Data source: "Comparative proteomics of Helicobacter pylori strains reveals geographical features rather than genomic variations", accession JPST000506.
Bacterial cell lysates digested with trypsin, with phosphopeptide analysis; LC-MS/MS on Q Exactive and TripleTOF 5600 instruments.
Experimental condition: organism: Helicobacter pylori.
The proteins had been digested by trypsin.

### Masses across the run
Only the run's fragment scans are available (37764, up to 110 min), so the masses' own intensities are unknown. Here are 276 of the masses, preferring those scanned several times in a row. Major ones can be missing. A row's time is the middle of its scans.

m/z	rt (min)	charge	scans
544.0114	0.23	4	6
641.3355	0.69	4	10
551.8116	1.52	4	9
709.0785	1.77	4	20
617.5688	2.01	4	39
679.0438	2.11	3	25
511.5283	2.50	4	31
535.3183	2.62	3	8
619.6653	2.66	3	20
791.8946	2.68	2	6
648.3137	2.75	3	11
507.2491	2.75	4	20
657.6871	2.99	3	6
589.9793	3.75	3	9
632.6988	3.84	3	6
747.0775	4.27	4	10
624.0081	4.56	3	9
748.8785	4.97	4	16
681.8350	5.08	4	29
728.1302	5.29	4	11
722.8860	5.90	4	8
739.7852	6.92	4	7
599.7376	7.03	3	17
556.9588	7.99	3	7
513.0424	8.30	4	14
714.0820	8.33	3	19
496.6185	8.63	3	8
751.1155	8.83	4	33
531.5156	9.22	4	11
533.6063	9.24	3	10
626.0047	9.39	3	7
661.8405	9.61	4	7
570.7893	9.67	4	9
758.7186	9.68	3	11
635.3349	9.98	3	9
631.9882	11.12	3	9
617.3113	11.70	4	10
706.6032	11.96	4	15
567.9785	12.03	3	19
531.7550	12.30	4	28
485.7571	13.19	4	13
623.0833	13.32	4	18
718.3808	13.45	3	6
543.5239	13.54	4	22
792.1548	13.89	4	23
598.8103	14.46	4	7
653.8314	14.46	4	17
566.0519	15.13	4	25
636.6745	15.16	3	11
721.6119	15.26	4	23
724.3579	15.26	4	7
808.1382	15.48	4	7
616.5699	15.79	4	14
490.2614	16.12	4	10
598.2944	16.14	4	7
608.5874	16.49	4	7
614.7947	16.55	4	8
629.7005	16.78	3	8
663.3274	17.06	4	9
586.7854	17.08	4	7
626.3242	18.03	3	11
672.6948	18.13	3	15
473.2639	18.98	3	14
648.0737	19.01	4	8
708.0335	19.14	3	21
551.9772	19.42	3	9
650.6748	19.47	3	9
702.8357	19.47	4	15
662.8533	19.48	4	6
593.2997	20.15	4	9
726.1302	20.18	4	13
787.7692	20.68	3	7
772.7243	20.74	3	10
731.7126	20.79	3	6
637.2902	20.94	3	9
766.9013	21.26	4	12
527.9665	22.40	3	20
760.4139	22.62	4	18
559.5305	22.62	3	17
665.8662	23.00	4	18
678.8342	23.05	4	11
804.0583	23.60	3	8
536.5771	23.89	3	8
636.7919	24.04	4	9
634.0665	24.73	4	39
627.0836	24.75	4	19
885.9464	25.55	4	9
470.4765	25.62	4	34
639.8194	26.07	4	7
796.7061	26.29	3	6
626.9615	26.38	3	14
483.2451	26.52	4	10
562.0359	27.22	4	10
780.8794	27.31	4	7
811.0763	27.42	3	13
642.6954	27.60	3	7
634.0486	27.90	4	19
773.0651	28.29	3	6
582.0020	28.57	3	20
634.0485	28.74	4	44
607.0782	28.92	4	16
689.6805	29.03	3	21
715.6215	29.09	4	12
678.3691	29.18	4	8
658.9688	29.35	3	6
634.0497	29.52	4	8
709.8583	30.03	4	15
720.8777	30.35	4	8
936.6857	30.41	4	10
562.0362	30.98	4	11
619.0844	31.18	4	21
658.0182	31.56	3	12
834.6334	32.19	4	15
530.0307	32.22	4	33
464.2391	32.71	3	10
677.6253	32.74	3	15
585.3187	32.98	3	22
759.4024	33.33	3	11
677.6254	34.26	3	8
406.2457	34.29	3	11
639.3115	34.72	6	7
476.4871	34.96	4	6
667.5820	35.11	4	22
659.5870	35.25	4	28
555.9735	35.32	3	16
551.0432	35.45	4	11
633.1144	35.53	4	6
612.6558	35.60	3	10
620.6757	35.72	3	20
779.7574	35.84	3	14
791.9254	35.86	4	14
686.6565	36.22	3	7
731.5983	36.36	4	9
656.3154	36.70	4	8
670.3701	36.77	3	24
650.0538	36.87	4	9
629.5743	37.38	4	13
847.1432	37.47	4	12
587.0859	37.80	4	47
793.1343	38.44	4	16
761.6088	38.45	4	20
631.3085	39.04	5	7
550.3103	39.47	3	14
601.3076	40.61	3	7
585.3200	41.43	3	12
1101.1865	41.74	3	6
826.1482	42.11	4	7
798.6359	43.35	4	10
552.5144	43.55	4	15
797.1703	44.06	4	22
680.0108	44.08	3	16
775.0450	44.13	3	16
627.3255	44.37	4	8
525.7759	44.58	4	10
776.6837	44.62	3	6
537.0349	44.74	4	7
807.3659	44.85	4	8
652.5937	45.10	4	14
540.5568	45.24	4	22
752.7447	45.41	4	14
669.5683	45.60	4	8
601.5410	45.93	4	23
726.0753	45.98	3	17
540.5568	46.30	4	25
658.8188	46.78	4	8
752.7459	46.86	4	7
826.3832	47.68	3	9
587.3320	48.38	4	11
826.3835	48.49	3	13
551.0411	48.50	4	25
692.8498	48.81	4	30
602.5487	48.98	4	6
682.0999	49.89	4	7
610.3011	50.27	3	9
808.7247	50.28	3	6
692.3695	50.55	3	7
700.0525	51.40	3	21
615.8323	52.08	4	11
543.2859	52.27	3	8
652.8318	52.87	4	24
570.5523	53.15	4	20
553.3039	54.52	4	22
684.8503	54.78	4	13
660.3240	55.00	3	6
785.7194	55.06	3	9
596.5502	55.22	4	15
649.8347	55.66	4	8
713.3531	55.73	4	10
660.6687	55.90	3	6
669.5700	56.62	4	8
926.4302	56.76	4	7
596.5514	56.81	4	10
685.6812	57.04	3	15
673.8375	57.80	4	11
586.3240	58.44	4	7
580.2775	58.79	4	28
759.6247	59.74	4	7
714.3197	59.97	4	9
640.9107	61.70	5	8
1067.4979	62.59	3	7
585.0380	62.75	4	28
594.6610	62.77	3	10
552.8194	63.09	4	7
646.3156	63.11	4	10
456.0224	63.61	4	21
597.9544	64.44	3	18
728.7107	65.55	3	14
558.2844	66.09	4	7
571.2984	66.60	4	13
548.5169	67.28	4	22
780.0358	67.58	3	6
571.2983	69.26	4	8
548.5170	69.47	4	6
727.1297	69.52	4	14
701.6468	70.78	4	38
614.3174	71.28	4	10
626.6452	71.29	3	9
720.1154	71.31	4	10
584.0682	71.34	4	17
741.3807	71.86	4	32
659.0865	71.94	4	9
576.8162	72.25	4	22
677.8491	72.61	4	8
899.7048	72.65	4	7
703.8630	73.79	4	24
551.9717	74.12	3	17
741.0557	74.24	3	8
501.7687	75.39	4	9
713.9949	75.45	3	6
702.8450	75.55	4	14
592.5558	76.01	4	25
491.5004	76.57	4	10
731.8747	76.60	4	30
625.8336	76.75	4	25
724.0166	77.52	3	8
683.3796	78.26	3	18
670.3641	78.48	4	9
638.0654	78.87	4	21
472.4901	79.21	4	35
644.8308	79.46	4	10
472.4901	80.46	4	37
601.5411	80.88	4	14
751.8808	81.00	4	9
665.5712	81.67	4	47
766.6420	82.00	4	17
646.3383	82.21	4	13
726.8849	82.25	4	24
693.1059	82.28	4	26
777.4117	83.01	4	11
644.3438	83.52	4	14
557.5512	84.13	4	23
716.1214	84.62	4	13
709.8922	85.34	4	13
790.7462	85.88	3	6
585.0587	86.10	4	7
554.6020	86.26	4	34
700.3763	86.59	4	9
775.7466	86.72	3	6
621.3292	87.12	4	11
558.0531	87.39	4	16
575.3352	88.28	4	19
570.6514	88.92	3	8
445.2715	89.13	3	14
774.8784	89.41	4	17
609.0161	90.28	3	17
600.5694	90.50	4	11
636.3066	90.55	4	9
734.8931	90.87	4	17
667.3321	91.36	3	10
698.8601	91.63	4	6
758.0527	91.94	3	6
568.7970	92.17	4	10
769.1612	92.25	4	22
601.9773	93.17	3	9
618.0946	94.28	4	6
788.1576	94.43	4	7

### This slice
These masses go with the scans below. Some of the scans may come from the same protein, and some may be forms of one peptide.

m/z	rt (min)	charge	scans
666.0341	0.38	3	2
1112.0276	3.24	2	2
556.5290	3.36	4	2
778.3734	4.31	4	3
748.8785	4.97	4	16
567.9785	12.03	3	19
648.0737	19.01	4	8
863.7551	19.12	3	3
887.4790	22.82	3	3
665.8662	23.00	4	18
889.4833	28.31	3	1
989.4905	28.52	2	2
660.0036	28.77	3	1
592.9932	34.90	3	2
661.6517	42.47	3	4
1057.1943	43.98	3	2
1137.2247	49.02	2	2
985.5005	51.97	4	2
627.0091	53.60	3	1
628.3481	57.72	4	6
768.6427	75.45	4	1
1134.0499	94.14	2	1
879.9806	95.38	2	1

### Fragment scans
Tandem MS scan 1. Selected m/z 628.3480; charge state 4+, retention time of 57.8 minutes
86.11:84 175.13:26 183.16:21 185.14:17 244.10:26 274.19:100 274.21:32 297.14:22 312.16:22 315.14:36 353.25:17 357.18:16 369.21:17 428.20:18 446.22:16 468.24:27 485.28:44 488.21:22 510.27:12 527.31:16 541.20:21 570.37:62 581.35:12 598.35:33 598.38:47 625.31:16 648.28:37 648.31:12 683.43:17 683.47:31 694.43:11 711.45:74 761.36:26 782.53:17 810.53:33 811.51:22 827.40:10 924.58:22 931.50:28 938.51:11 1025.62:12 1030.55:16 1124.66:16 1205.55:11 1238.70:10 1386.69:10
Candidate sequences:
1. RLGSAILVNEANELVGILSDGDVR | fairly confident
Source protein: KpsF/GutQ family sugar-phosphate isomerase (HG562_07070, A0AAE7PK64)
Peak annotations:
86.11 84 n/a
175.13 26 n/a
183.16 21 n/a
185.14 17 n/a
244.10 26 n/a
274.19 100 y2
274.21 32 n/a
297.14 22 n/a
312.16 22 n/a
315.14 36 int NEA
353.25 17 n/a
357.18 16 n/a
369.21 17 n/a
428.20 18 n/a
446.22 16 n/a
468.24 27 n/a
485.28 44 b5
488.21 22 n/a
510.27 12 n/a
527.31 16 b10++
541.20 21 n/a
570.37 62 n/a
581.35 12 b6-NH3
598.35 33 n/a
598.38 47 b6
625.31 16 n/a
648.28 37 n/a
648.31 12 y6
683.43 17 n/a
683.47 31 a7
694.43 11 b7-NH3
711.45 74 b7
761.36 26 n/a
782.53 17 a8
810.53 33 b8
811.51 22 n/a
827.40 10 n/a
924.58 22 b9
931.50 28 y9
938.51 11 n/a
1025.62 12 n/a
1030.55 16 y10
1124.66 16 b11
1205.55 11 n/a
1238.70 10 b12
1386.69 10 n/a

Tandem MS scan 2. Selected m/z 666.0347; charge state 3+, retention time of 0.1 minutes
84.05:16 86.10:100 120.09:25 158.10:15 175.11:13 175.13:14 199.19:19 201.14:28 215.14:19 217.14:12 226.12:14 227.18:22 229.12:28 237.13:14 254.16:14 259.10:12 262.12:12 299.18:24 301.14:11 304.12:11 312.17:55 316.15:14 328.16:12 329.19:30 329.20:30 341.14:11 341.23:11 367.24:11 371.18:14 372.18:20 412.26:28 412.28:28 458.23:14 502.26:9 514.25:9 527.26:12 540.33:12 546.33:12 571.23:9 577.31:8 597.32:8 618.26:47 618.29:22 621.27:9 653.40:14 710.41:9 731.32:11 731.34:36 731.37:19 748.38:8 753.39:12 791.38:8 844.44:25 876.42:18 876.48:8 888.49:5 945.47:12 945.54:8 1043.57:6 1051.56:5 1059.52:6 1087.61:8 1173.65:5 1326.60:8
Candidate sequences:
1. ILNALQGLDLTIIC(+57.02)EPGR | fairly confident
Source protein: Diaminopimelate decarboxylase (lysA, A0A1Q9JBC0)
Peak annotations:
84.05 16 n/a
86.10 100 n/a
120.09 25 n/a
158.10 15 n/a
175.11 13 y1
175.13 14 n/a
199.19 19 n/a
201.14 28 n/a
215.14 19 n/a
217.14 12 n/a
226.12 14 n/a
227.18 22 n/a
229.12 28 n/a
237.13 14 n/a
254.16 14 n/a
259.10 12 n/a
262.12 12 n/a
299.18 24 n/a
301.14 11 n/a
304.12 11 n/a
312.17 55 y3-NH3
316.15 14 n/a
328.16 12 n/a
329.19 30 y3
329.20 30 n/a
341.14 11 n/a
341.23 11 n/a
367.24 11 n/a
371.18 14 n/a
372.18 20 n/a
412.26 28 b4
412.28 28 n/a
458.23 14 y4
502.26 9 n/a
514.25 9 n/a
527.26 12 n/a
540.33 12 n/a
546.33 12 n/a
571.23 9 n/a
577.31 8 n/a
597.32 8 n/a
618.26 47 y5
618.29 22 n/a
621.27 9 n/a
653.40 14 b6
710.41 9 b7
731.32 11 n/a
731.34 36 y6
731.37 19 n/a
748.38 8 n/a
753.39 12 n/a
791.38 8 n/a
844.44 25 y7
876.42 18 n/a
876.48 8 n/a
888.49 5 n/a
945.47 12 y8
945.54 8 n/a
1043.57 6 n/a
1051.56 5 n/a
1059.52 6 n/a
1087.61 8 n/a
1173.65 5 n/a
1326.60 8 n/a

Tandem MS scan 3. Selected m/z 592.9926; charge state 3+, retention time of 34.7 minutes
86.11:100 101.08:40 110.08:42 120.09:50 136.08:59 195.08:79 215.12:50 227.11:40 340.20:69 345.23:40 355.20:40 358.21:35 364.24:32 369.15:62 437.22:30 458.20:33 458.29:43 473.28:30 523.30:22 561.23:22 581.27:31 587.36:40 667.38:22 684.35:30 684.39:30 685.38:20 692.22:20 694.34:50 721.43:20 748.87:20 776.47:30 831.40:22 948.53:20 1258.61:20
Candidate sequences: no peptide assigned

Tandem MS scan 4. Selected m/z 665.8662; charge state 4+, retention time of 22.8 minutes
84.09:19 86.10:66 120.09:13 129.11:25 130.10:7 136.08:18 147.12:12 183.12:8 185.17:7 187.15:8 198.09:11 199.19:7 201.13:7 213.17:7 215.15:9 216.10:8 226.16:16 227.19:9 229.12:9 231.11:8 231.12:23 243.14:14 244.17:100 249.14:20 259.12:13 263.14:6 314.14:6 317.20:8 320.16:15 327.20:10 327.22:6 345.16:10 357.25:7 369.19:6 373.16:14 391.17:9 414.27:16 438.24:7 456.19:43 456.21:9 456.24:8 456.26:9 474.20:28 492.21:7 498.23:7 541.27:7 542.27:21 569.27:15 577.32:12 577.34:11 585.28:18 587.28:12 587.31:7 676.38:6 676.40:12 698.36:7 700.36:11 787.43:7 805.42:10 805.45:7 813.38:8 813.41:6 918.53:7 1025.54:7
Candidate sequences:
1. EFNTLLVIDPTKEEILEVYGLPK | fairly confident
Source protein: Disulfide bond formation protein DsbB (AM496_06400, A0ABD4B4K6)
Peak annotations:
84.09 19 n/a
86.10 66 n/a
120.09 13 n/a
129.11 25 n/a
130.10 7 n/a
136.08 18 n/a
147.12 12 n/a
183.12 8 n/a
185.17 7 n/a
187.15 8 n/a
198.09 11 n/a
199.19 7 n/a
201.13 7 n/a
213.17 7 n/a
215.15 9 n/a
216.10 8 n/a
226.16 16 n/a
227.19 9 n/a
229.12 9 n/a
231.11 8 n/a
231.12 23 n/a
243.14 14 n/a
244.17 100 y2
249.14 20 n/a
259.12 13 n/a
263.14 6 n/a
314.14 6 n/a
317.20 8 n/a
320.16 15 int VYG
327.20 10 n/a
327.22 6 n/a
345.16 10 n/a
357.25 7 y3
369.19 6 n/a
373.16 14 b3-H2O
391.17 9 b3
414.27 16 y4
438.24 7 n/a
456.19 43 n/a
456.21 9 n/a
456.24 8 n/a
456.26 9 n/a
474.20 28 b4-H2O
492.21 7 b4
498.23 7 n/a
541.27 7 n/a
542.27 21 n/a
569.27 15 n/a
577.32 12 n/a
577.34 11 y5
585.28 18 n/a
587.28 12 b5-H2O
587.31 7 n/a
676.38 6 n/a
676.40 12 y6
698.36 7 n/a
700.36 11 b6-H2O
787.43 7 y7-H2O
805.42 10 n/a
805.45 7 y7
813.38 8 n/a
813.41 6 n/a
918.53 7 y8
1025.54 7 n/a

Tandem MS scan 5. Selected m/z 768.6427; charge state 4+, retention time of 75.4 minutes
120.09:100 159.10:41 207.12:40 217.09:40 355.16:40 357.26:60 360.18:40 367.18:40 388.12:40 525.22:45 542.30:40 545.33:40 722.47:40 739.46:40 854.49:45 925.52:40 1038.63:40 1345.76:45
Candidate sequences:
1. RPLIMGVSALTSFSEEEFWSVYNAPLK | tentative
Source protein: Orotidine 5'-phosphate decarboxylase (pyrF, A0ABD7CAT5), if the peptide is right
Peak annotations:
120.09 100 n/a
159.10 41 n/a
207.12 40 n/a
217.09 40 n/a
355.16 40 n/a
357.26 60 n/a
360.18 40 n/a
367.18 40 n/a
388.12 40 n/a
525.22 45 n/a
542.30 40 n/a
545.33 40 n/a
722.47 40 n/a
739.46 40 n/a
854.49 45 b8
925.52 40 b9
1038.63 40 b10
1345.76 45 n/a

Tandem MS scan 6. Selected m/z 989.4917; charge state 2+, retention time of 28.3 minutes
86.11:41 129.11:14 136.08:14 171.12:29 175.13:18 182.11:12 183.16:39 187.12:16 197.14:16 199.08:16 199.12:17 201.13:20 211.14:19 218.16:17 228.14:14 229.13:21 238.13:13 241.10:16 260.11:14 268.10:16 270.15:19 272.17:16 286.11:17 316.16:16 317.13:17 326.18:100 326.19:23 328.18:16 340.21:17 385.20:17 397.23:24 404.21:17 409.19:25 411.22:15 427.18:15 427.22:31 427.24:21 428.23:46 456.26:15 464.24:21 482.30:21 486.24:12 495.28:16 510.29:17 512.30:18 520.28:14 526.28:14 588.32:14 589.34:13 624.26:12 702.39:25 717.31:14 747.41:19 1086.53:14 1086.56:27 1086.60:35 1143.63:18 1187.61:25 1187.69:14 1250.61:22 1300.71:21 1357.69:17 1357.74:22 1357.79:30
Candidate sequences:
1. SVDTSMGLTPLEGLIMGTR | fairly confident
Source protein: Acetate kinase (ackA, Q9ZKU5)
Peak annotations:
86.11 41 n/a
129.11 14 n/a
136.08 14 n/a
171.12 29 n/a
175.13 18 n/a
182.11 12 n/a
183.16 39 n/a
187.12 16 n/a
197.14 16 n/a
199.08 16 n/a
199.12 17 n/a
201.13 20 n/a
211.14 19 n/a
218.16 17 n/a
228.14 14 n/a
229.13 21 n/a
238.13 13 n/a
241.10 16 n/a
260.11 14 n/a
268.10 16 n/a
270.15 19 n/a
272.17 16 n/a
286.11 17 n/a
316.16 16 y3-NH3
317.13 17 n/a
326.18 100 n/a
326.19 23 n/a
328.18 16 n/a
340.21 17 n/a
385.20 17 n/a
397.23 24 n/a
404.21 17 n/a
409.19 25 n/a
411.22 15 n/a
427.18 15 n/a
427.22 31 n/a
427.24 21 n/a
428.23 46 n/a
456.26 15 n/a
464.24 21 n/a
482.30 21 n/a
486.24 12 n/a
495.28 16 y9++
510.29 17 n/a
512.30 18 n/a
520.28 14 n/a
526.28 14 n/a
588.32 14 n/a
589.34 13 n/a
624.26 12 n/a
702.39 25 n/a
717.31 14 n/a
747.41 19 y7
1086.53 14 n/a
1086.56 27 n/a
1086.60 35 y10
1143.63 18 n/a
1187.61 25 n/a
1187.69 14 n/a
1250.61 22 n/a
1300.71 21 y12
1357.69 17 n/a
1357.74 22 y13
1357.79 30 n/a

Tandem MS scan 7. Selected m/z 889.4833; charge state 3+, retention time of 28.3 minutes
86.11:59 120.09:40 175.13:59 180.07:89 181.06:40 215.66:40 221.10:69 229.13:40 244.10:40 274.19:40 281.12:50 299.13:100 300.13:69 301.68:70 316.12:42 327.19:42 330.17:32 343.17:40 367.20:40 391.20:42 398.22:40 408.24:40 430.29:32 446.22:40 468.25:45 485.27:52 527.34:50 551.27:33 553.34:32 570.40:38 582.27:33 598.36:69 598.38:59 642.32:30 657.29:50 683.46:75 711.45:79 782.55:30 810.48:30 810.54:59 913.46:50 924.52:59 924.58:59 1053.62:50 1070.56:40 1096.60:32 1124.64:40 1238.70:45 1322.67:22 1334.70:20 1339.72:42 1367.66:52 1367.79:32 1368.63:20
Relative to scan 1, this peptide measures about 156.07 Da heavier. Recurring here: that scan's b7, b9, b11 and b12.
Candidate sequences:
1. RLGSAILVNEANELVGILSDGDVRR | fairly confident
Source protein: KpsF/GutQ family sugar-phosphate isomerase (HG562_07070, A0AAE7PK64)
Peak annotations:
86.11 59 n/a
120.09 40 n/a
175.13 59 n/a
180.07 89 n/a
181.06 40 n/a
215.66 40 n/a
221.10 69 n/a
229.13 40 n/a
244.10 40 n/a
274.19 40 n/a
281.12 50 n/a
299.13 100 n/a
300.13 69 n/a
301.68 70 n/a
316.12 42 n/a
327.19 42 n/a
330.17 32 n/a
343.17 40 n/a
367.20 40 n/a
391.20 42 n/a
398.22 40 n/a
408.24 40 n/a
430.29 32 y3
446.22 40 n/a
468.25 45 b5-NH3
485.27 52 n/a
527.34 50 n/a
551.27 33 n/a
553.34 32 n/a
570.40 38 n/a
582.27 33 n/a
598.36 69 b6
598.38 59 n/a
642.32 30 n/a
657.29 50 n/a
683.46 75 a7
711.45 79 b7
782.55 30 n/a
810.48 30 n/a
810.54 59 n/a
913.46 50 n/a
924.52 59 n/a
924.58 59 b9
1053.62 50 b10
1070.56 40 y10-NH3
1096.60 32 n/a
1124.64 40 b11
1238.70 45 b12
1322.67 22 n/a
1334.70 20 n/a
1339.72 42 n/a
1367.66 52 n/a
1367.79 32 n/a
1368.63 20 n/a

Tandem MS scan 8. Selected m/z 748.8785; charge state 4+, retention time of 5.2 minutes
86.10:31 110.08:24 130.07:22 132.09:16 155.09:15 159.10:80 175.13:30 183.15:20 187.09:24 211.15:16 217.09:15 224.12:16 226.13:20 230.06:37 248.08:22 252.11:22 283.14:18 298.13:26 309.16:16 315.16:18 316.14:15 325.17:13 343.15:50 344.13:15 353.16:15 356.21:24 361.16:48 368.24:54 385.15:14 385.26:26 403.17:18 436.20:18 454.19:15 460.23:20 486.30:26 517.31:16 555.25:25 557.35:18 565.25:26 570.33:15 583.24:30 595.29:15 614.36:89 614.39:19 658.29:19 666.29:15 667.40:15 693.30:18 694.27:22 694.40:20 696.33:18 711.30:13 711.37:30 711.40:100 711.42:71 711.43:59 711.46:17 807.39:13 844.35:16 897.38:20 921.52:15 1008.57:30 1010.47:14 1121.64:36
Candidate sequences:
1. C(+57.02)SIVDTWWQTETGGHIISPLPGATPIR | fairly confident
Source protein: Acetyl-coenzyme A synthetase (acsA, A0ABD6QX30)
Peak annotations:
86.10 31 n/a
110.08 24 n/a
130.07 22 n/a
132.09 16 n/a
155.09 15 n/a
159.10 80 n/a
175.13 30 n/a
183.15 20 n/a
187.09 24 n/a
211.15 16 n/a
217.09 15 n/a
224.12 16 n/a
226.13 20 n/a
230.06 37 n/a
248.08 22 n/a
252.11 22 int GGH
283.14 18 n/a
298.13 26 n/a
309.16 16 n/a
315.16 18 n/a
316.14 15 n/a
325.17 13 n/a
343.15 50 b3-H2O
344.13 15 n/a
353.16 15 int TGGH
356.21 24 y7++
361.16 48 b3
368.24 54 n/a
385.15 14 n/a
385.26 26 y3
403.17 18 n/a
436.20 18 n/a
454.19 15 n/a
460.23 20 b4
486.30 26 y4
517.31 16 n/a
555.25 25 n/a
557.35 18 y5
565.25 26 n/a
570.33 15 n/a
583.24 30 n/a
595.29 15 n/a
614.36 89 y6
614.39 19 n/a
658.29 19 b6-H2O
666.29 15 n/a
667.40 15 n/a
693.30 18 n/a
694.27 22 n/a
694.40 20 y7-NH3
696.33 18 n/a
711.30 13 n/a
711.37 30 n/a
711.40 100 n/a
711.42 71 y7
711.43 59 n/a
711.46 17 n/a
807.39 13 n/a
844.35 16 b7-H2O
897.38 20 n/a
921.52 15 n/a
1008.57 30 y10
1010.47 14 n/a
1121.64 36 n/a

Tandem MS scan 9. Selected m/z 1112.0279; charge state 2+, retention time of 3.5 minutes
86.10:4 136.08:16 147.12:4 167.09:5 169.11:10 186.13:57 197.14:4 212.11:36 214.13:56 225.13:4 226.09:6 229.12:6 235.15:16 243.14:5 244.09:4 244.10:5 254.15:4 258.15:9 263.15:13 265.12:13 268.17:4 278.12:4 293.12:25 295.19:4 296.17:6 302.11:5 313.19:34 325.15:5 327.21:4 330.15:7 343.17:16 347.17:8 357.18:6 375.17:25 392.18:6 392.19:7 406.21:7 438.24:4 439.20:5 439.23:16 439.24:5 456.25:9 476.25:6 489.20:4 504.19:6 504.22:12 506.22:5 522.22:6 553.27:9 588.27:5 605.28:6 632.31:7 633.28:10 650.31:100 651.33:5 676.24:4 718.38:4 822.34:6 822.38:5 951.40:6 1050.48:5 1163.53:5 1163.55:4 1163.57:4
Candidate sequences:
1. NVVYEIENVLVEGDPNYEK | confident
Source protein: DNA-directed RNA polymerase subunit alpha (rpoA, Q9ZJT5)
Peak annotations:
86.10 4 n/a
136.08 16 n/a
147.12 4 n/a
167.09 5 n/a
169.11 10 n/a
186.13 57 n/a
197.14 4 n/a
212.11 36 n/a
214.13 56 n/a
225.13 4 n/a
226.09 6 n/a
229.12 6 n/a
235.15 16 n/a
243.14 5 n/a
244.09 4 n/a
244.10 5 n/a
254.15 4 n/a
258.15 9 n/a
263.15 13 n/a
265.12 13 n/a
268.17 4 n/a
278.12 4 n/a
293.12 25 n/a
295.19 4 n/a
296.17 6 n/a
302.11 5 n/a
313.19 34 b3
325.15 5 n/a
327.21 4 n/a
330.15 7 n/a
343.17 16 n/a
347.17 8 n/a
357.18 6 int IEN
375.17 25 int PNY
392.18 6 n/a
392.19 7 n/a
406.21 7 n/a
438.24 4 n/a
439.20 5 n/a
439.23 16 y3
439.24 5 n/a
456.25 9 n/a
476.25 6 b4
489.20 4 n/a
504.19 6 n/a
504.22 12 n/a
506.22 5 n/a
522.22 6 n/a
553.27 9 y4
588.27 5 b5-NH3
605.28 6 b5
632.31 7 y5-H2O
633.28 10 y5-NH3
650.31 100 y5
651.33 5 n/a
676.24 4 n/a
718.38 4 b6
822.34 6 n/a
822.38 5 y7
951.40 6 y8
1050.48 5 y9
1163.53 5 n/a
1163.55 4 y10
1163.57 4 n/a

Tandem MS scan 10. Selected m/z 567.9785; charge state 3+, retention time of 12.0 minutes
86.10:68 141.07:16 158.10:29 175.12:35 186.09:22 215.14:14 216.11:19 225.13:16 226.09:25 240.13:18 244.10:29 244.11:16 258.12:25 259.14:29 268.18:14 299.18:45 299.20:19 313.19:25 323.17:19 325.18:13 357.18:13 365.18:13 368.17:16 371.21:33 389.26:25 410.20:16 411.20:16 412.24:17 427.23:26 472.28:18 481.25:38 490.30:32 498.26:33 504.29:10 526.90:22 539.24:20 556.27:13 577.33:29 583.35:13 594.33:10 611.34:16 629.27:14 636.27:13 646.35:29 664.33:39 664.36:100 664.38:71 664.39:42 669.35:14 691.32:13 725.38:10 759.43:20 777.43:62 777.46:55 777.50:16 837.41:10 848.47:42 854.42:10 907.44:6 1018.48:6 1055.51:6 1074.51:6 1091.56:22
Candidate sequences:
1. NAIQAINEAISSTLTR | confident
Source protein: Protein-export membrane protein SecF (secF, A0AB74KMZ8)
Peak annotations:
86.10 68 n/a
141.07 16 n/a
158.10 29 n/a
175.12 35 n/a
186.09 22 n/a
215.14 14 n/a
216.11 19 n/a
225.13 16 n/a
226.09 25 n/a
240.13 18 n/a
244.10 29 n/a
244.11 16 n/a
258.12 25 n/a
259.14 29 y2-NH3
268.18 14 n/a
299.18 45 b3
299.20 19 n/a
313.19 25 n/a
323.17 19 n/a
325.18 13 n/a
357.18 13 n/a
365.18 13 n/a
368.17 16 n/a
371.21 33 n/a
389.26 25 n/a
410.20 16 b4-NH3
411.20 16 n/a
412.24 17 n/a
427.23 26 b4
472.28 18 y4-H2O
481.25 38 b5-NH3
490.30 32 y4
498.26 33 b5
504.29 10 n/a
526.90 22 n/a
539.24 20 n/a
556.27 13 n/a
577.33 29 y5
583.35 13 a6
594.33 10 b6-NH3
611.34 16 b6
629.27 14 n/a
636.27 13 n/a
646.35 29 y6-H2O
664.33 39 n/a
664.36 100 y6
664.38 71 n/a
664.39 42 n/a
669.35 14 n/a
691.32 13 n/a
725.38 10 b7
759.43 20 y7-H2O
777.43 62 n/a
777.46 55 y7
777.50 16 n/a
837.41 10 b8-NH3
848.47 42 y8
854.42 10 b8
907.44 6 b9-H2O
1018.48 6 n/a
1055.51 6 n/a
1074.51 6 y10-NH3
1091.56 22 y10

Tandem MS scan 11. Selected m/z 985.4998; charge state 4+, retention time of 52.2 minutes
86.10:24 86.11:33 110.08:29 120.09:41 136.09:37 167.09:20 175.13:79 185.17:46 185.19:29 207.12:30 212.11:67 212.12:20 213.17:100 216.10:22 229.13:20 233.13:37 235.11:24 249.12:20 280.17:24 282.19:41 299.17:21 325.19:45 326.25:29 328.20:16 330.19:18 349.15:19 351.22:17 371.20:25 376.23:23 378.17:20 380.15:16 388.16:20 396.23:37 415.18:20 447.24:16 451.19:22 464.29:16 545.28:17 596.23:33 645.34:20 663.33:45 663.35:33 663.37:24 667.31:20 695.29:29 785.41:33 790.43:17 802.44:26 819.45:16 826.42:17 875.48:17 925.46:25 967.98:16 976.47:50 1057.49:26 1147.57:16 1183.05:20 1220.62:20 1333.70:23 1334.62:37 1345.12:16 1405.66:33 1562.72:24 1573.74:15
Candidate sequences:
1. LVIVSFTDYVLPNLALNDGSLDANYFQHRPYLDR | tentative
Source protein: Lipoprotein (C2842_08120, A0AAC8N3Q8), if the peptide is right
Peak annotations:
86.10 24 n/a
86.11 33 n/a
110.08 29 n/a
120.09 41 n/a
136.09 37 n/a
167.09 20 n/a
175.13 79 n/a
185.17 46 a2
185.19 29 n/a
207.12 30 n/a
212.11 67 n/a
212.12 20 n/a
213.17 100 n/a
216.10 22 n/a
229.13 20 n/a
233.13 37 n/a
235.11 24 n/a
249.12 20 n/a
280.17 24 n/a
282.19 41 n/a
299.17 21 n/a
325.19 45 n/a
326.25 29 b3
328.20 16 n/a
330.19 18 n/a
349.15 19 n/a
351.22 17 n/a
371.20 25 n/a
376.23 23 n/a
378.17 20 n/a
380.15 16 n/a
388.16 20 n/a
396.23 37 n/a
415.18 20 n/a
447.24 16 n/a
451.19 22 n/a
464.29 16 n/a
545.28 17 n/a
596.23 33 n/a
645.34 20 y5-H2O
663.33 45 n/a
663.35 33 y5
663.37 24 n/a
667.31 20 n/a
695.29 29 n/a
785.41 33 n/a
790.43 17 n/a
802.44 26 n/a
819.45 16 y6
826.42 17 n/a
875.48 17 b8
925.46 25 n/a
967.98 16 y16-NH3++
976.47 50 y16++
1057.49 26 n/a
1147.57 16 y19++
1183.05 20 y20++
1220.62 20 n/a
1333.70 23 n/a
1334.62 37 n/a
1345.12 16 n/a
1405.66 33 n/a
1562.72 24 y12-NH3
1573.74 15 n/a

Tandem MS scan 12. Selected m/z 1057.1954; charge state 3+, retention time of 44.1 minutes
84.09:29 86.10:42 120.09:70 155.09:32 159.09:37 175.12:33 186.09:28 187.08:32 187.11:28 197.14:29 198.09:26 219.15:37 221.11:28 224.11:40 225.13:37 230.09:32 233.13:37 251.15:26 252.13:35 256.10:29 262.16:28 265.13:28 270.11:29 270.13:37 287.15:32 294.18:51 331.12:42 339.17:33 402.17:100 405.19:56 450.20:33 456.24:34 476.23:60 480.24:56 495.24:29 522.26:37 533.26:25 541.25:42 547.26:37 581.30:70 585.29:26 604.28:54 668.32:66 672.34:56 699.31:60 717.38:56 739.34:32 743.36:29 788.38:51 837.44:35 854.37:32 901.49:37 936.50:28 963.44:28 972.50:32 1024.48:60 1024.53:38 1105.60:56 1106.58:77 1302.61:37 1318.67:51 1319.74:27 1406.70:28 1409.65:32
Candidate sequences:
1. AIGPYSQAIATNDLVFVSGQLGIDASTGEFK | fairly confident
Source protein: RidA family protein (F7218_04450, A0A0L0PCU3)
Peak annotations:
84.09 29 n/a
86.10 42 n/a
120.09 70 n/a
155.09 32 n/a
159.09 37 n/a
175.12 33 n/a
186.09 28 n/a
187.08 32 n/a
187.11 28 n/a
197.14 29 n/a
198.09 26 n/a
219.15 37 n/a
221.11 28 n/a
224.11 40 n/a
225.13 37 n/a
230.09 32 n/a
233.13 37 n/a
251.15 26 n/a
252.13 35 n/a
256.10 29 n/a
262.16 28 n/a
265.13 28 n/a
270.11 29 n/a
270.13 37 n/a
287.15 32 n/a
294.18 51 y2
331.12 42 n/a
339.17 33 n/a
402.17 100 n/a
405.19 56 n/a
450.20 33 n/a
456.24 34 n/a
476.23 60 n/a
480.24 56 y4
495.24 29 n/a
522.26 37 n/a
533.26 25 n/a
541.25 42 n/a
547.26 37 n/a
581.30 70 y5
585.29 26 n/a
604.28 54 n/a
668.32 66 y6
672.34 56 n/a
699.31 60 n/a
717.38 56 n/a
739.34 32 n/a
743.36 29 n/a
788.38 51 b8
837.44 35 n/a
854.37 32 y8
901.49 37 b9
936.50 28 n/a
963.44 28 n/a
972.50 32 b10
1024.48 60 y10
1024.53 38 n/a
1105.60 56 n/a
1106.58 77 n/a
1302.61 37 b13
1318.67 51 n/a
1319.74 27 n/a
1406.70 28 n/a
1409.65 32 y14

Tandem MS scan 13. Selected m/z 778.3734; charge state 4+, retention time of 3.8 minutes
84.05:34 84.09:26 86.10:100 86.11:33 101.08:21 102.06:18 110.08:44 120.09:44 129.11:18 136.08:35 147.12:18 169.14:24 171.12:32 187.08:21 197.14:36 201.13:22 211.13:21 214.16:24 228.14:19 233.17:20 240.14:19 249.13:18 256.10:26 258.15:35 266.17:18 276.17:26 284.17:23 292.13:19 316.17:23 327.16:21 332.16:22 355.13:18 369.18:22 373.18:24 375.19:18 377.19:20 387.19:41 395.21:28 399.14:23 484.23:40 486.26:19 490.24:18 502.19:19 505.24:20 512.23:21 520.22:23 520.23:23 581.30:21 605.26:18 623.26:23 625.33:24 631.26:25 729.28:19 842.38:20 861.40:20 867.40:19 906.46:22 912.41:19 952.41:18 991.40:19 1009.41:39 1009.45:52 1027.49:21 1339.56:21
Candidate sequences:
1. IGESVFTTAIQIC(+57.02)THLGC(+57.02)IPTYQDEEK | fairly confident
Source protein: Ubiquinol cytochrome C oxidoreductase (AA973_06480, A0A1A9HCZ4)
Peak annotations:
84.05 34 n/a
84.09 26 n/a
86.10 100 n/a
86.11 33 n/a
101.08 21 n/a
102.06 18 n/a
110.08 44 n/a
120.09 44 n/a
129.11 18 n/a
136.08 35 n/a
147.12 18 n/a
169.14 24 n/a
171.12 32 n/a
187.08 21 n/a
197.14 36 n/a
201.13 22 n/a
211.13 21 n/a
214.16 24 n/a
228.14 19 n/a
233.17 20 n/a
240.14 19 n/a
249.13 18 n/a
256.10 26 n/a
258.15 35 n/a
266.17 18 n/a
276.17 26 n/a
284.17 23 n/a
292.13 19 n/a
316.17 23 n/a
327.16 21 n/a
332.16 22 n/a
355.13 18 n/a
369.18 22 b4-H2O
373.18 24 n/a
375.19 18 n/a
377.19 20 n/a
387.19 41 b4
395.21 28 n/a
399.14 23 n/a
484.23 40 n/a
486.26 19 b5
490.24 18 n/a
502.19 19 n/a
505.24 20 y8++
512.23 21 n/a
520.22 23 y4
520.23 23 n/a
581.30 21 n/a
605.26 18 n/a
623.26 23 n/a
625.33 24 n/a
631.26 25 y5-NH3
729.28 19 n/a
842.38 20 n/a
861.40 20 n/a
867.40 19 n/a
906.46 22 b9
912.41 19 y7
952.41 18 n/a
991.40 19 n/a
1009.41 39 n/a
1009.45 52 y8
1027.49 21 n/a
1339.56 21 y11

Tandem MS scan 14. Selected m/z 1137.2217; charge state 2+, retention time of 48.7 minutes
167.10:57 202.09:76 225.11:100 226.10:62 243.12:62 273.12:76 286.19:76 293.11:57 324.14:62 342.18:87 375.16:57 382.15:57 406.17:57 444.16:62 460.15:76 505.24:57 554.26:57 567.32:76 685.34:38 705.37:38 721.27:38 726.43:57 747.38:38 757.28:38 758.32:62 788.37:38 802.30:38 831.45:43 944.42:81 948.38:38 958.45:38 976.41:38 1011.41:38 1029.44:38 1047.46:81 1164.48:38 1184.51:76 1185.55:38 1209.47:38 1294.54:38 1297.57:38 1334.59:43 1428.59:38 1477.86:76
Candidate sequences: no reliable match

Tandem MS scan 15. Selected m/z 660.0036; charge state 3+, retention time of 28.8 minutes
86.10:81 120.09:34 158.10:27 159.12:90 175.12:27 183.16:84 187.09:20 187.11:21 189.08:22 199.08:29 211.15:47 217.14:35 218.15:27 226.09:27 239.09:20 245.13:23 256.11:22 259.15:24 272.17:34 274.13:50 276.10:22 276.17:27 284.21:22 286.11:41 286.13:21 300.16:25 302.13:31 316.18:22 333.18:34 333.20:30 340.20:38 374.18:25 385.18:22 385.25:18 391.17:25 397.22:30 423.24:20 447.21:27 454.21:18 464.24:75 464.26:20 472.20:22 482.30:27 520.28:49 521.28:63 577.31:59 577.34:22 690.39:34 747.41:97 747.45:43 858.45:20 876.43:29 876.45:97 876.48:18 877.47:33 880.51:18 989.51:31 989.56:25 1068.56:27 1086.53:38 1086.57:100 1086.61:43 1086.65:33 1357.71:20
Candidate sequences:
1. SVDTSMGLTPLEGLIMGTR | confident
Source protein: Acetate kinase (ackA, Q9ZKU5)
Peak annotations:
86.10 81 n/a
120.09 34 n/a
158.10 27 n/a
159.12 90 n/a
175.12 27 n/a
183.16 84 n/a
187.09 20 n/a
187.11 21 n/a
189.08 22 n/a
199.08 29 n/a
211.15 47 n/a
217.14 35 n/a
218.15 27 n/a
226.09 27 n/a
239.09 20 n/a
245.13 23 n/a
256.11 22 n/a
259.15 24 n/a
272.17 34 n/a
274.13 50 n/a
276.10 22 int SMG
276.17 27 y2
284.21 22 n/a
286.11 41 n/a
286.13 21 n/a
300.16 25 n/a
302.13 31 b3
316.18 22 n/a
333.18 34 n/a
333.20 30 n/a
340.20 38 n/a
374.18 25 n/a
385.18 22 n/a
385.25 18 n/a
391.17 25 n/a
397.22 30 n/a
423.24 20 n/a
447.21 27 n/a
454.21 18 n/a
464.24 75 y4
464.26 20 n/a
472.20 22 b5-H2O
482.30 27 n/a
520.28 49 n/a
521.28 63 n/a
577.31 59 y5
577.34 22 n/a
690.39 34 y6
747.41 97 y7
747.45 43 n/a
858.45 20 y8-H2O
876.43 29 n/a
876.45 97 y8
876.48 18 n/a
877.47 33 n/a
880.51 18 n/a
989.51 31 n/a
989.56 25 y9
1068.56 27 n/a
1086.53 38 n/a
1086.57 100 n/a
1086.61 43 y10
1086.65 33 n/a
1357.71 20 n/a

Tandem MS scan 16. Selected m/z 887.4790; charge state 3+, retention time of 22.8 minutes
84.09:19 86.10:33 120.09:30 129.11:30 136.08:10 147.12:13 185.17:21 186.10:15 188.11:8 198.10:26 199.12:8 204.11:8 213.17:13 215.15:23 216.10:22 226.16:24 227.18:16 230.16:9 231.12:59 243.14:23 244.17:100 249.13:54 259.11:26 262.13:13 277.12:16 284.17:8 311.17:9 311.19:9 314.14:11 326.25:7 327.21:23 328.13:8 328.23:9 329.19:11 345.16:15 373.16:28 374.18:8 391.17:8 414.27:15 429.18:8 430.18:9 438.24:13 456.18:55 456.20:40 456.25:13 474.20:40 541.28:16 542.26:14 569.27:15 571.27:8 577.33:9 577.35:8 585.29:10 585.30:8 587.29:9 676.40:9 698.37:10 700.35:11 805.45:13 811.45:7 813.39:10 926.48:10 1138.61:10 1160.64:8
Same neutral mass as scan 4, in a different charge state and at about the same time. Shared peaks include that scan's y4, y5, y6 and y7.
Candidate sequences:
1. EFNTLLVIDPTKEEILEVYGLPK | fairly confident
Source protein: Disulfide bond formation protein DsbB (AM496_06400, A0ABD4B4K6)
Peak annotations:
84.09 19 n/a
86.10 33 n/a
120.09 30 n/a
129.11 30 n/a
136.08 10 n/a
147.12 13 n/a
185.17 21 n/a
186.10 15 n/a
188.11 8 n/a
198.10 26 n/a
199.12 8 n/a
204.11 8 n/a
213.17 13 n/a
215.15 23 n/a
216.10 22 n/a
226.16 24 n/a
227.18 16 n/a
230.16 9 n/a
231.12 59 n/a
243.14 23 n/a
244.17 100 n/a
249.13 54 n/a
259.11 26 b2-H2O
262.13 13 n/a
277.12 16 b2
284.17 8 n/a
311.17 9 n/a
311.19 9 n/a
314.14 11 n/a
326.25 7 n/a
327.21 23 n/a
328.13 8 n/a
328.23 9 n/a
329.19 11 n/a
345.16 15 n/a
373.16 28 b3-H2O
374.18 8 n/a
391.17 8 n/a
414.27 15 y4
429.18 8 n/a
430.18 9 n/a
438.24 13 n/a
456.18 55 n/a
456.20 40 n/a
456.25 13 n/a
474.20 40 b4-H2O
541.28 16 n/a
542.26 14 n/a
569.27 15 n/a
571.27 8 n/a
577.33 9 y5
577.35 8 n/a
585.29 10 n/a
585.30 8 n/a
587.29 9 b5-H2O
676.40 9 y6
698.37 10 n/a
700.35 11 n/a
805.45 13 y7
811.45 7 n/a
813.39 10 n/a
926.48 10 n/a
1138.61 10 n/a
1160.64 8 y10

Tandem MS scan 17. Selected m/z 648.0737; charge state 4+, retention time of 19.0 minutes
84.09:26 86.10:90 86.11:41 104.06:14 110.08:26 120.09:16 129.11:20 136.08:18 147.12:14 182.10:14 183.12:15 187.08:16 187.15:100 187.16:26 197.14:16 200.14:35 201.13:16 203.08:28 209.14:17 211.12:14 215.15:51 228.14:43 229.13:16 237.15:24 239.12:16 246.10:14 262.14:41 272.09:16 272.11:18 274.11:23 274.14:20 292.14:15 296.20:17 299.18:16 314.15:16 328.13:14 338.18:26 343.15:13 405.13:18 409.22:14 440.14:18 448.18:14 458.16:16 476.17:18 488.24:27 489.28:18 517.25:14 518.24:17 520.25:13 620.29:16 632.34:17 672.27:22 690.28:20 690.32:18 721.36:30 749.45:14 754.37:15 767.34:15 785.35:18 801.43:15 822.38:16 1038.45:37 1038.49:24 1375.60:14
Candidate sequences:
1. TLADSSDILNIATHVSETTMNLDK | tentative
Source protein: HAMP domain-containing protein (EGW01_07330, A0A3N5CDI0), if the peptide is right
Peak annotations:
84.09 26 n/a
86.10 90 n/a
86.11 41 n/a
104.06 14 n/a
110.08 26 n/a
120.09 16 n/a
129.11 20 n/a
136.08 18 n/a
147.12 14 n/a
182.10 14 n/a
183.12 15 n/a
187.08 16 n/a
187.15 100 n/a
187.16 26 n/a
197.14 16 n/a
200.14 35 n/a
201.13 16 n/a
203.08 28 n/a
209.14 17 n/a
211.12 14 n/a
215.15 51 n/a
228.14 43 n/a
229.13 16 n/a
237.15 24 n/a
239.12 16 n/a
246.10 14 n/a
262.14 41 y2
272.09 16 n/a
272.11 18 n/a
274.11 23 n/a
274.14 20 n/a
292.14 15 n/a
296.20 17 n/a
299.18 16 n/a
314.15 16 n/a
328.13 14 n/a
338.18 26 n/a
343.15 13 n/a
405.13 18 n/a
409.22 14 n/a
440.14 18 n/a
448.18 14 n/a
458.16 16 n/a
476.17 18 n/a
488.24 27 b5
489.28 18 n/a
517.25 14 n/a
518.24 17 n/a
520.25 13 n/a
620.29 16 n/a
632.34 17 n/a
672.27 22 n/a
690.28 20 n/a
690.32 18 n/a
721.36 30 y6
749.45 14 n/a
754.37 15 n/a
767.34 15 n/a
785.35 18 b8-H2O
801.43 15 n/a
822.38 16 n/a
1038.45 37 n/a
1038.49 24 y9
1375.60 14 n/a

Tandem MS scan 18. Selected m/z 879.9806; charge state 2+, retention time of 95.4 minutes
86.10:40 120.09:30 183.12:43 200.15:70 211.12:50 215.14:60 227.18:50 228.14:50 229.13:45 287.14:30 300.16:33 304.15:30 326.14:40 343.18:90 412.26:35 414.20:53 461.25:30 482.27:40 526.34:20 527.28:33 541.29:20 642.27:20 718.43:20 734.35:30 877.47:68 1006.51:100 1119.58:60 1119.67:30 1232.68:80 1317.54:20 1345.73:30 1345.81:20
Candidate sequences:
1. NLDALLLEALEFLER | fairly confident
Source protein: KpsF/GutQ family sugar-phosphate isomerase (HG562_07070, A0AAE7PK64) (or a close relative)
Peak annotations:
86.10 40 n/a
120.09 30 n/a
183.12 43 n/a
200.15 70 n/a
211.12 50 n/a
215.14 60 n/a
227.18 50 n/a
228.14 50 b2
229.13 45 n/a
287.14 30 n/a
300.16 33 int LDA
304.15 30 n/a
326.14 40 b3-NH3
343.18 90 n/a
412.26 35 n/a
414.20 53 b4
461.25 30 n/a
482.27 40 n/a
526.34 20 n/a
527.28 33 b5
541.29 20 n/a
642.27 20 n/a
718.43 20 n/a
734.35 30 n/a
877.47 68 y7
1006.51 100 y8
1119.58 60 n/a
1119.67 30 n/a
1232.68 80 y10
1317.54 20 n/a
1345.73 30 n/a
1345.81 20 n/a

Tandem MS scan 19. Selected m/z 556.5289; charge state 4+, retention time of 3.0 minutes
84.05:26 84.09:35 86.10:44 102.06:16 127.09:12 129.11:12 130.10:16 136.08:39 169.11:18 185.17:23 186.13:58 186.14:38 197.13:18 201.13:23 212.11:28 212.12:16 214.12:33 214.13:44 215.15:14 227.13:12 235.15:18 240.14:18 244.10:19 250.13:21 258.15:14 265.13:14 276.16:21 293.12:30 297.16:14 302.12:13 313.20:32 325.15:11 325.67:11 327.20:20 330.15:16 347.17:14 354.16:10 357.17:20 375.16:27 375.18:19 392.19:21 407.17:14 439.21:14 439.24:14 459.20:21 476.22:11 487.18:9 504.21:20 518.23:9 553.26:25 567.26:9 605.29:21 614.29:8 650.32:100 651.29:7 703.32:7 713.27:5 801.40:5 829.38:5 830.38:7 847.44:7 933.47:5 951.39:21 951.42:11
The same neutral mass as scan 9, in a different charge state and at about the same time. Recurring here: that scan's b5, y4, y5 and y8.
Candidate sequences:
1. NVVYEIENVLVEGDPNYEK | fairly confident
Source protein: DNA-directed RNA polymerase subunit alpha (rpoA, Q9ZJT5)
Peak annotations:
84.05 26 n/a
84.09 35 n/a
86.10 44 n/a
102.06 16 n/a
127.09 12 n/a
129.11 12 n/a
130.10 16 n/a
136.08 39 n/a
169.11 18 n/a
185.17 23 n/a
186.13 58 n/a
186.14 38 n/a
197.13 18 n/a
201.13 23 n/a
212.11 28 n/a
212.12 16 n/a
214.12 33 b2
214.13 44 n/a
215.15 14 n/a
227.13 12 n/a
235.15 18 n/a
240.14 18 n/a
244.10 19 n/a
250.13 21 n/a
258.15 14 n/a
265.13 14 n/a
276.16 21 n/a
293.12 30 n/a
297.16 14 n/a
302.12 13 n/a
313.20 32 n/a
325.15 11 n/a
325.67 11 n/a
327.20 20 n/a
330.15 16 n/a
347.17 14 n/a
354.16 10 n/a
357.17 20 n/a
375.16 27 n/a
375.18 19 n/a
392.19 21 n/a
407.17 14 n/a
439.21 14 y3
439.24 14 n/a
459.20 21 n/a
476.22 11 n/a
487.18 9 n/a
504.21 20 n/a
518.23 9 n/a
553.26 25 y4
567.26 9 n/a
605.29 21 b5
614.29 8 n/a
650.32 100 y5
651.29 7 n/a
703.32 7 n/a
713.27 5 n/a
801.40 5 y14-NH3++
829.38 5 n/a
830.38 7 b7-NH3
847.44 7 n/a
933.47 5 n/a
951.39 21 y8
951.42 11 n/a

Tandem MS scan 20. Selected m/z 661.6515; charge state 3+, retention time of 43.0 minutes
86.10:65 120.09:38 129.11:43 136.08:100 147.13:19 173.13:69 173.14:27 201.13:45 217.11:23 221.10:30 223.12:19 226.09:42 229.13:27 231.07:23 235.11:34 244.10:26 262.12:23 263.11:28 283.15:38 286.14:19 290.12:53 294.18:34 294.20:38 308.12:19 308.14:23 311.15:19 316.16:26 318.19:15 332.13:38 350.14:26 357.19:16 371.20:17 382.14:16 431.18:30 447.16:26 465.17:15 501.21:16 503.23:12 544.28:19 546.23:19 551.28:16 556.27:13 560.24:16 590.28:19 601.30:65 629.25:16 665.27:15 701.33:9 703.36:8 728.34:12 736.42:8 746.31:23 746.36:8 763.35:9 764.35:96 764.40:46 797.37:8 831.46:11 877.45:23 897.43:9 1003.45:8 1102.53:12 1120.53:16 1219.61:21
Candidate sequences:
1. SLDDFSVVNEIYGSYFK | confident
Source protein: RidA family protein (F7218_04450, A0A0L0PCU3)
Peak annotations:
86.10 65 n/a
120.09 38 n/a
129.11 43 n/a
136.08 100 n/a
147.13 19 n/a
173.13 69 n/a
173.14 27 n/a
201.13 45 n/a
217.11 23 n/a
221.10 30 n/a
223.12 19 n/a
226.09 42 n/a
229.13 27 y3++
231.07 23 n/a
235.11 34 n/a
244.10 26 n/a
262.12 23 n/a
263.11 28 n/a
283.15 38 n/a
286.14 19 n/a
290.12 53 n/a
294.18 34 y2
294.20 38 n/a
308.12 19 n/a
308.14 23 n/a
311.15 19 n/a
316.16 26 n/a
318.19 15 n/a
332.13 38 n/a
350.14 26 int DFS
357.19 16 n/a
371.20 17 n/a
382.14 16 n/a
431.18 30 b4
447.16 26 n/a
465.17 15 int DDFS
501.21 16 n/a
503.23 12 n/a
544.28 19 y4
546.23 19 n/a
551.28 16 n/a
556.27 13 n/a
560.24 16 b5-H2O
590.28 19 n/a
601.30 65 y5
629.25 16 n/a
665.27 15 b6
701.33 9 n/a
703.36 8 y12++
728.34 12 n/a
736.42 8 n/a
746.31 23 n/a
746.36 8 y6-H2O
763.35 9 n/a
764.35 96 b7
764.40 46 n/a
797.37 8 n/a
831.46 11 n/a
877.45 23 y7
897.43 9 n/a
1003.45 8 n/a
1102.53 12 y9-H2O
1120.53 16 y9
1219.61 21 b11

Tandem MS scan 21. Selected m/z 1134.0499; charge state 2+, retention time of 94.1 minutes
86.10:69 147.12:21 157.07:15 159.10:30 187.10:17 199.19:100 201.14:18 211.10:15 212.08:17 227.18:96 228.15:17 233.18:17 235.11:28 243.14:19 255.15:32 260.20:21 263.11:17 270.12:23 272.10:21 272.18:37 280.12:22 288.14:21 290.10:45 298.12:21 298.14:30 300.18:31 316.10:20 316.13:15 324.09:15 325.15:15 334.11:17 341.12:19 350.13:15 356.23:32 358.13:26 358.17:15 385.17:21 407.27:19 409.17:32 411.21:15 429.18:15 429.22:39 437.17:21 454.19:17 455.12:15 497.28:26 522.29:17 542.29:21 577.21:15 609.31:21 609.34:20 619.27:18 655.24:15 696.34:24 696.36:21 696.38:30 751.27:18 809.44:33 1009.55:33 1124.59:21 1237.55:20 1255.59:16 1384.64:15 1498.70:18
Candidate sequences:
1. LLEWLNNEMDSLISSDFLK | fairly confident
Source protein: Amino acid binding protein (cjaA, Q9RNF9)
Peak annotations:
86.10 69 n/a
147.12 21 n/a
157.07 15 n/a
159.10 30 n/a
187.10 17 n/a
199.19 100 n/a
201.14 18 n/a
211.10 15 n/a
212.08 17 n/a
227.18 96 n/a
228.15 17 n/a
233.18 17 n/a
235.11 28 n/a
243.14 19 n/a
255.15 32 n/a
260.20 21 n/a
263.11 17 n/a
270.12 23 n/a
272.10 21 n/a
272.18 37 n/a
280.12 22 n/a
288.14 21 n/a
290.10 45 n/a
298.12 21 n/a
298.14 30 n/a
300.18 31 n/a
316.10 20 n/a
316.13 15 n/a
324.09 15 n/a
325.15 15 n/a
334.11 17 n/a
341.12 19 n/a
350.13 15 n/a
356.23 32 n/a
358.13 26 n/a
358.17 15 n/a
385.17 21 n/a
407.27 19 y3
409.17 32 n/a
411.21 15 n/a
429.18 15 n/a
429.22 39 n/a
437.17 21 n/a
454.19 17 n/a
455.12 15 n/a
497.28 26 n/a
522.29 17 y4
542.29 21 b4
577.21 15 n/a
609.31 21 n/a
609.34 20 n/a
619.27 18 n/a
655.24 15 n/a
696.34 24 n/a
696.36 21 y6
696.38 30 n/a
751.27 18 n/a
809.44 33 y7
1009.55 33 y9
1124.59 21 y10
1237.55 20 n/a
1255.59 16 n/a
1384.64 15 n/a
1498.70 18 y13

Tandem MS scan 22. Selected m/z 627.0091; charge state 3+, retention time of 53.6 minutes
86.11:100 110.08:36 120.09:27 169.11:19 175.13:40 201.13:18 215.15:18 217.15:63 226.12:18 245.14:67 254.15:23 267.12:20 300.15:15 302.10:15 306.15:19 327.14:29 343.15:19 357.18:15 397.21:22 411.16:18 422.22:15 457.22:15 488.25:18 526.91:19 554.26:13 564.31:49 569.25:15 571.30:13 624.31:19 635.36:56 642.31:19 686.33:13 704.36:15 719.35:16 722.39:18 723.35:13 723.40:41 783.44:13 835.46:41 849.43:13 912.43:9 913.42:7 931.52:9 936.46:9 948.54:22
Candidate sequences:
1. DPKYSLINLEPVLSYK | tentative
Source protein: DUF262 domain-containing protein (BB451_07560, A0AB73RV46), if the peptide is right
Peak annotations:
86.11 100 n/a
110.08 36 n/a
120.09 27 n/a
169.11 19 n/a
175.13 40 n/a
201.13 18 n/a
215.15 18 n/a
217.15 63 n/a
226.12 18 n/a
245.14 67 n/a
254.15 23 n/a
267.12 20 n/a
300.15 15 n/a
302.10 15 n/a
306.15 19 n/a
327.14 29 n/a
343.15 19 n/a
357.18 15 n/a
397.21 22 y3
411.16 18 n/a
422.22 15 n/a
457.22 15 n/a
488.25 18 n/a
526.91 19 n/a
554.26 13 n/a
564.31 49 n/a
569.25 15 n/a
571.30 13 n/a
624.31 19 n/a
635.36 56 n/a
642.31 19 n/a
686.33 13 n/a
704.36 15 b6
719.35 16 n/a
722.39 18 n/a
723.35 13 n/a
723.40 41 n/a
783.44 13 n/a
835.46 41 y7
849.43 13 n/a
912.43 9 n/a
913.42 7 n/a
931.52 9 y8-NH3
936.46 9 n/a
948.54 22 y8

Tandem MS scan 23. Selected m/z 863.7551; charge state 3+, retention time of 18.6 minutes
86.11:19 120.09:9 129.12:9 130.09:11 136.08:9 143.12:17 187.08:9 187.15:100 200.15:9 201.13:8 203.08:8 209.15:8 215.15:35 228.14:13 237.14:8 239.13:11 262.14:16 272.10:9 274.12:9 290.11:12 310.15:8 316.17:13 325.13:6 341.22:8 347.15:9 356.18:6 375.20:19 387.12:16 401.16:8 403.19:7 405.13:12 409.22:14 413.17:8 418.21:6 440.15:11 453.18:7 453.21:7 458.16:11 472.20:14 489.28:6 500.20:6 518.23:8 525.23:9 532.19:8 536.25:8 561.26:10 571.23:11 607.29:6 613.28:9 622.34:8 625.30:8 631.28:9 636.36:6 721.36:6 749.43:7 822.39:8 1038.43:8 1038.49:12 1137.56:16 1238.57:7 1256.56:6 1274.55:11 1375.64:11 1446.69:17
Candidate sequences:
1. TLADSSDILNIATHVSETTMNLDK | fairly confident
Source protein: HAMP domain-containing protein (EGW01_07330, A0A3N5CDI0)
Peak annotations:
86.11 19 n/a
120.09 9 n/a
129.12 9 n/a
130.09 11 n/a
136.08 9 n/a
143.12 17 n/a
187.08 9 n/a
187.15 100 a2
200.15 9 n/a
201.13 8 n/a
203.08 8 n/a
209.15 8 n/a
215.15 35 n/a
228.14 13 n/a
237.14 8 n/a
239.13 11 n/a
262.14 16 y2
272.10 9 n/a
274.12 9 n/a
290.11 12 n/a
310.15 8 n/a
316.17 13 n/a
325.13 6 n/a
341.22 8 n/a
347.15 9 n/a
356.18 6 n/a
375.20 19 n/a
387.12 16 n/a
401.16 8 n/a
403.19 7 y7-NH3++
405.13 12 n/a
409.22 14 n/a
413.17 8 n/a
418.21 6 n/a
440.15 11 n/a
453.18 7 n/a
453.21 7 n/a
458.16 11 n/a
472.20 14 n/a
489.28 6 y4
500.20 6 n/a
518.23 8 n/a
525.23 9 n/a
532.19 8 n/a
536.25 8 n/a
561.26 10 n/a
571.23 11 n/a
607.29 6 n/a
613.28 9 n/a
622.34 8 n/a
625.30 8 n/a
631.28 9 n/a
636.36 6 n/a
721.36 6 y6
749.43 7 n/a
822.39 8 y7
1038.43 8 n/a
1038.49 12 y9
1137.56 16 y10
1238.57 7 n/a
1256.56 6 n/a
1274.55 11 n/a
1375.64 11 y12
1446.69 17 y13

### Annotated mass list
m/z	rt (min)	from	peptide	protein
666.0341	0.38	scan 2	ILNALQGLDLTIIC(+57.02)EPGR	lysA
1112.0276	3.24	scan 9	NVVYEIENVLVEGDPNYEK	rpoA
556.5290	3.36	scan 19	NVVYEIENVLVEGDPNYEK	rpoA
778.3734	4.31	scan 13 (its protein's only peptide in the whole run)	IGESVFTTAIQIC(+57.02)THLGC(+57.02)IPTYQDEEK	Ubiquinol cytochrome C oxidoreductase (A0A1A9HCZ4) (rests on one peptide)
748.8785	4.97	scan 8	C(+57.02)SIVDTWWQTETGGHIISPLPGATPIR	acsA
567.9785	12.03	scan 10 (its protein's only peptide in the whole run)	NAIQAINEAISSTLTR	secF (rests on one peptide)
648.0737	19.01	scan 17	TLADSSDILNIATHVSETTMNLDK (uncertain)	HAMP domain-containing protein (A0A3N5CDI0), if the peptide is right
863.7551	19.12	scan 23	TLADSSDILNIATHVSETTMNLDK	HAMP domain-containing protein (A0A3N5CDI0)
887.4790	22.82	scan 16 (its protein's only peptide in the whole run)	EFNTLLVIDPTKEEILEVYGLPK	Disulfide bond formation protein DsbB (A0ABD4B4K6) (rests on one peptide)
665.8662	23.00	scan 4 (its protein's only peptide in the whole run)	EFNTLLVIDPTKEEILEVYGLPK	Disulfide bond formation protein DsbB (A0ABD4B4K6) (rests on one peptide)
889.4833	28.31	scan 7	RLGSAILVNEANELVGILSDGDVRR	KpsF/GutQ family sugar-phosphate isomerase (A0AAE7PK64)
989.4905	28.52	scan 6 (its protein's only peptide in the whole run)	SVDTSMGLTPLEGLIMGTR	ackA (rests on one peptide)
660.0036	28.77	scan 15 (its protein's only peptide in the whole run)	SVDTSMGLTPLEGLIMGTR	ackA (rests on one peptide)
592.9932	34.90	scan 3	unlabelled	-
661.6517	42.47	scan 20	SLDDFSVVNEIYGSYFK	RidA family protein (A0A0L0PCU3)
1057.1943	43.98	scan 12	AIGPYSQAIATNDLVFVSGQLGIDASTGEFK	RidA family protein (A0A0L0PCU3)
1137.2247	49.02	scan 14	unlabelled	-
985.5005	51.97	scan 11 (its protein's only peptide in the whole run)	LVIVSFTDYVLPNLALNDGSLDANYFQHRPYLDR (uncertain)	Lipoprotein (A0AAC8N3Q8), if the peptide is right (rests on one peptide)
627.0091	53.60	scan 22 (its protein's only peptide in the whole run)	DPKYSLINLEPVLSYK (uncertain)	DUF262 domain-containing protein (A0AB73RV46), if the peptide is right (rests on one peptide)
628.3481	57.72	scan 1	RLGSAILVNEANELVGILSDGDVR	KpsF/GutQ family sugar-phosphate isomerase (A0AAE7PK64)
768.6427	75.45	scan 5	RPLIMGVSALTSFSEEEFWSVYNAPLK (uncertain)	pyrF, if the peptide is right
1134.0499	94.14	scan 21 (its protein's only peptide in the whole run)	LLEWLNNEMDSLISSDFLK	cjaA (rests on one peptide)
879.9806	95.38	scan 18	NLDALLLEALEFLER	KpsF/GutQ family sugar-phosphate isomerase (A0AAE7PK64) (or a close relative)

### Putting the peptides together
- Scans 1, 7 and 18: 3 peptides of KpsF/GutQ family sugar-phosphate isomerase (HG562_07070, A0AAE7PK64). These scans cover residues 235-259 and 284-298 of its 329 residues. 1 of the peptides could also come from a close relative.
- Scans 12 and 20: 2 peptides of RidA family protein (F7218_04450, A0A0L0PCU3). These scans cover residues 13-43 and 81-97 of its 125 residues.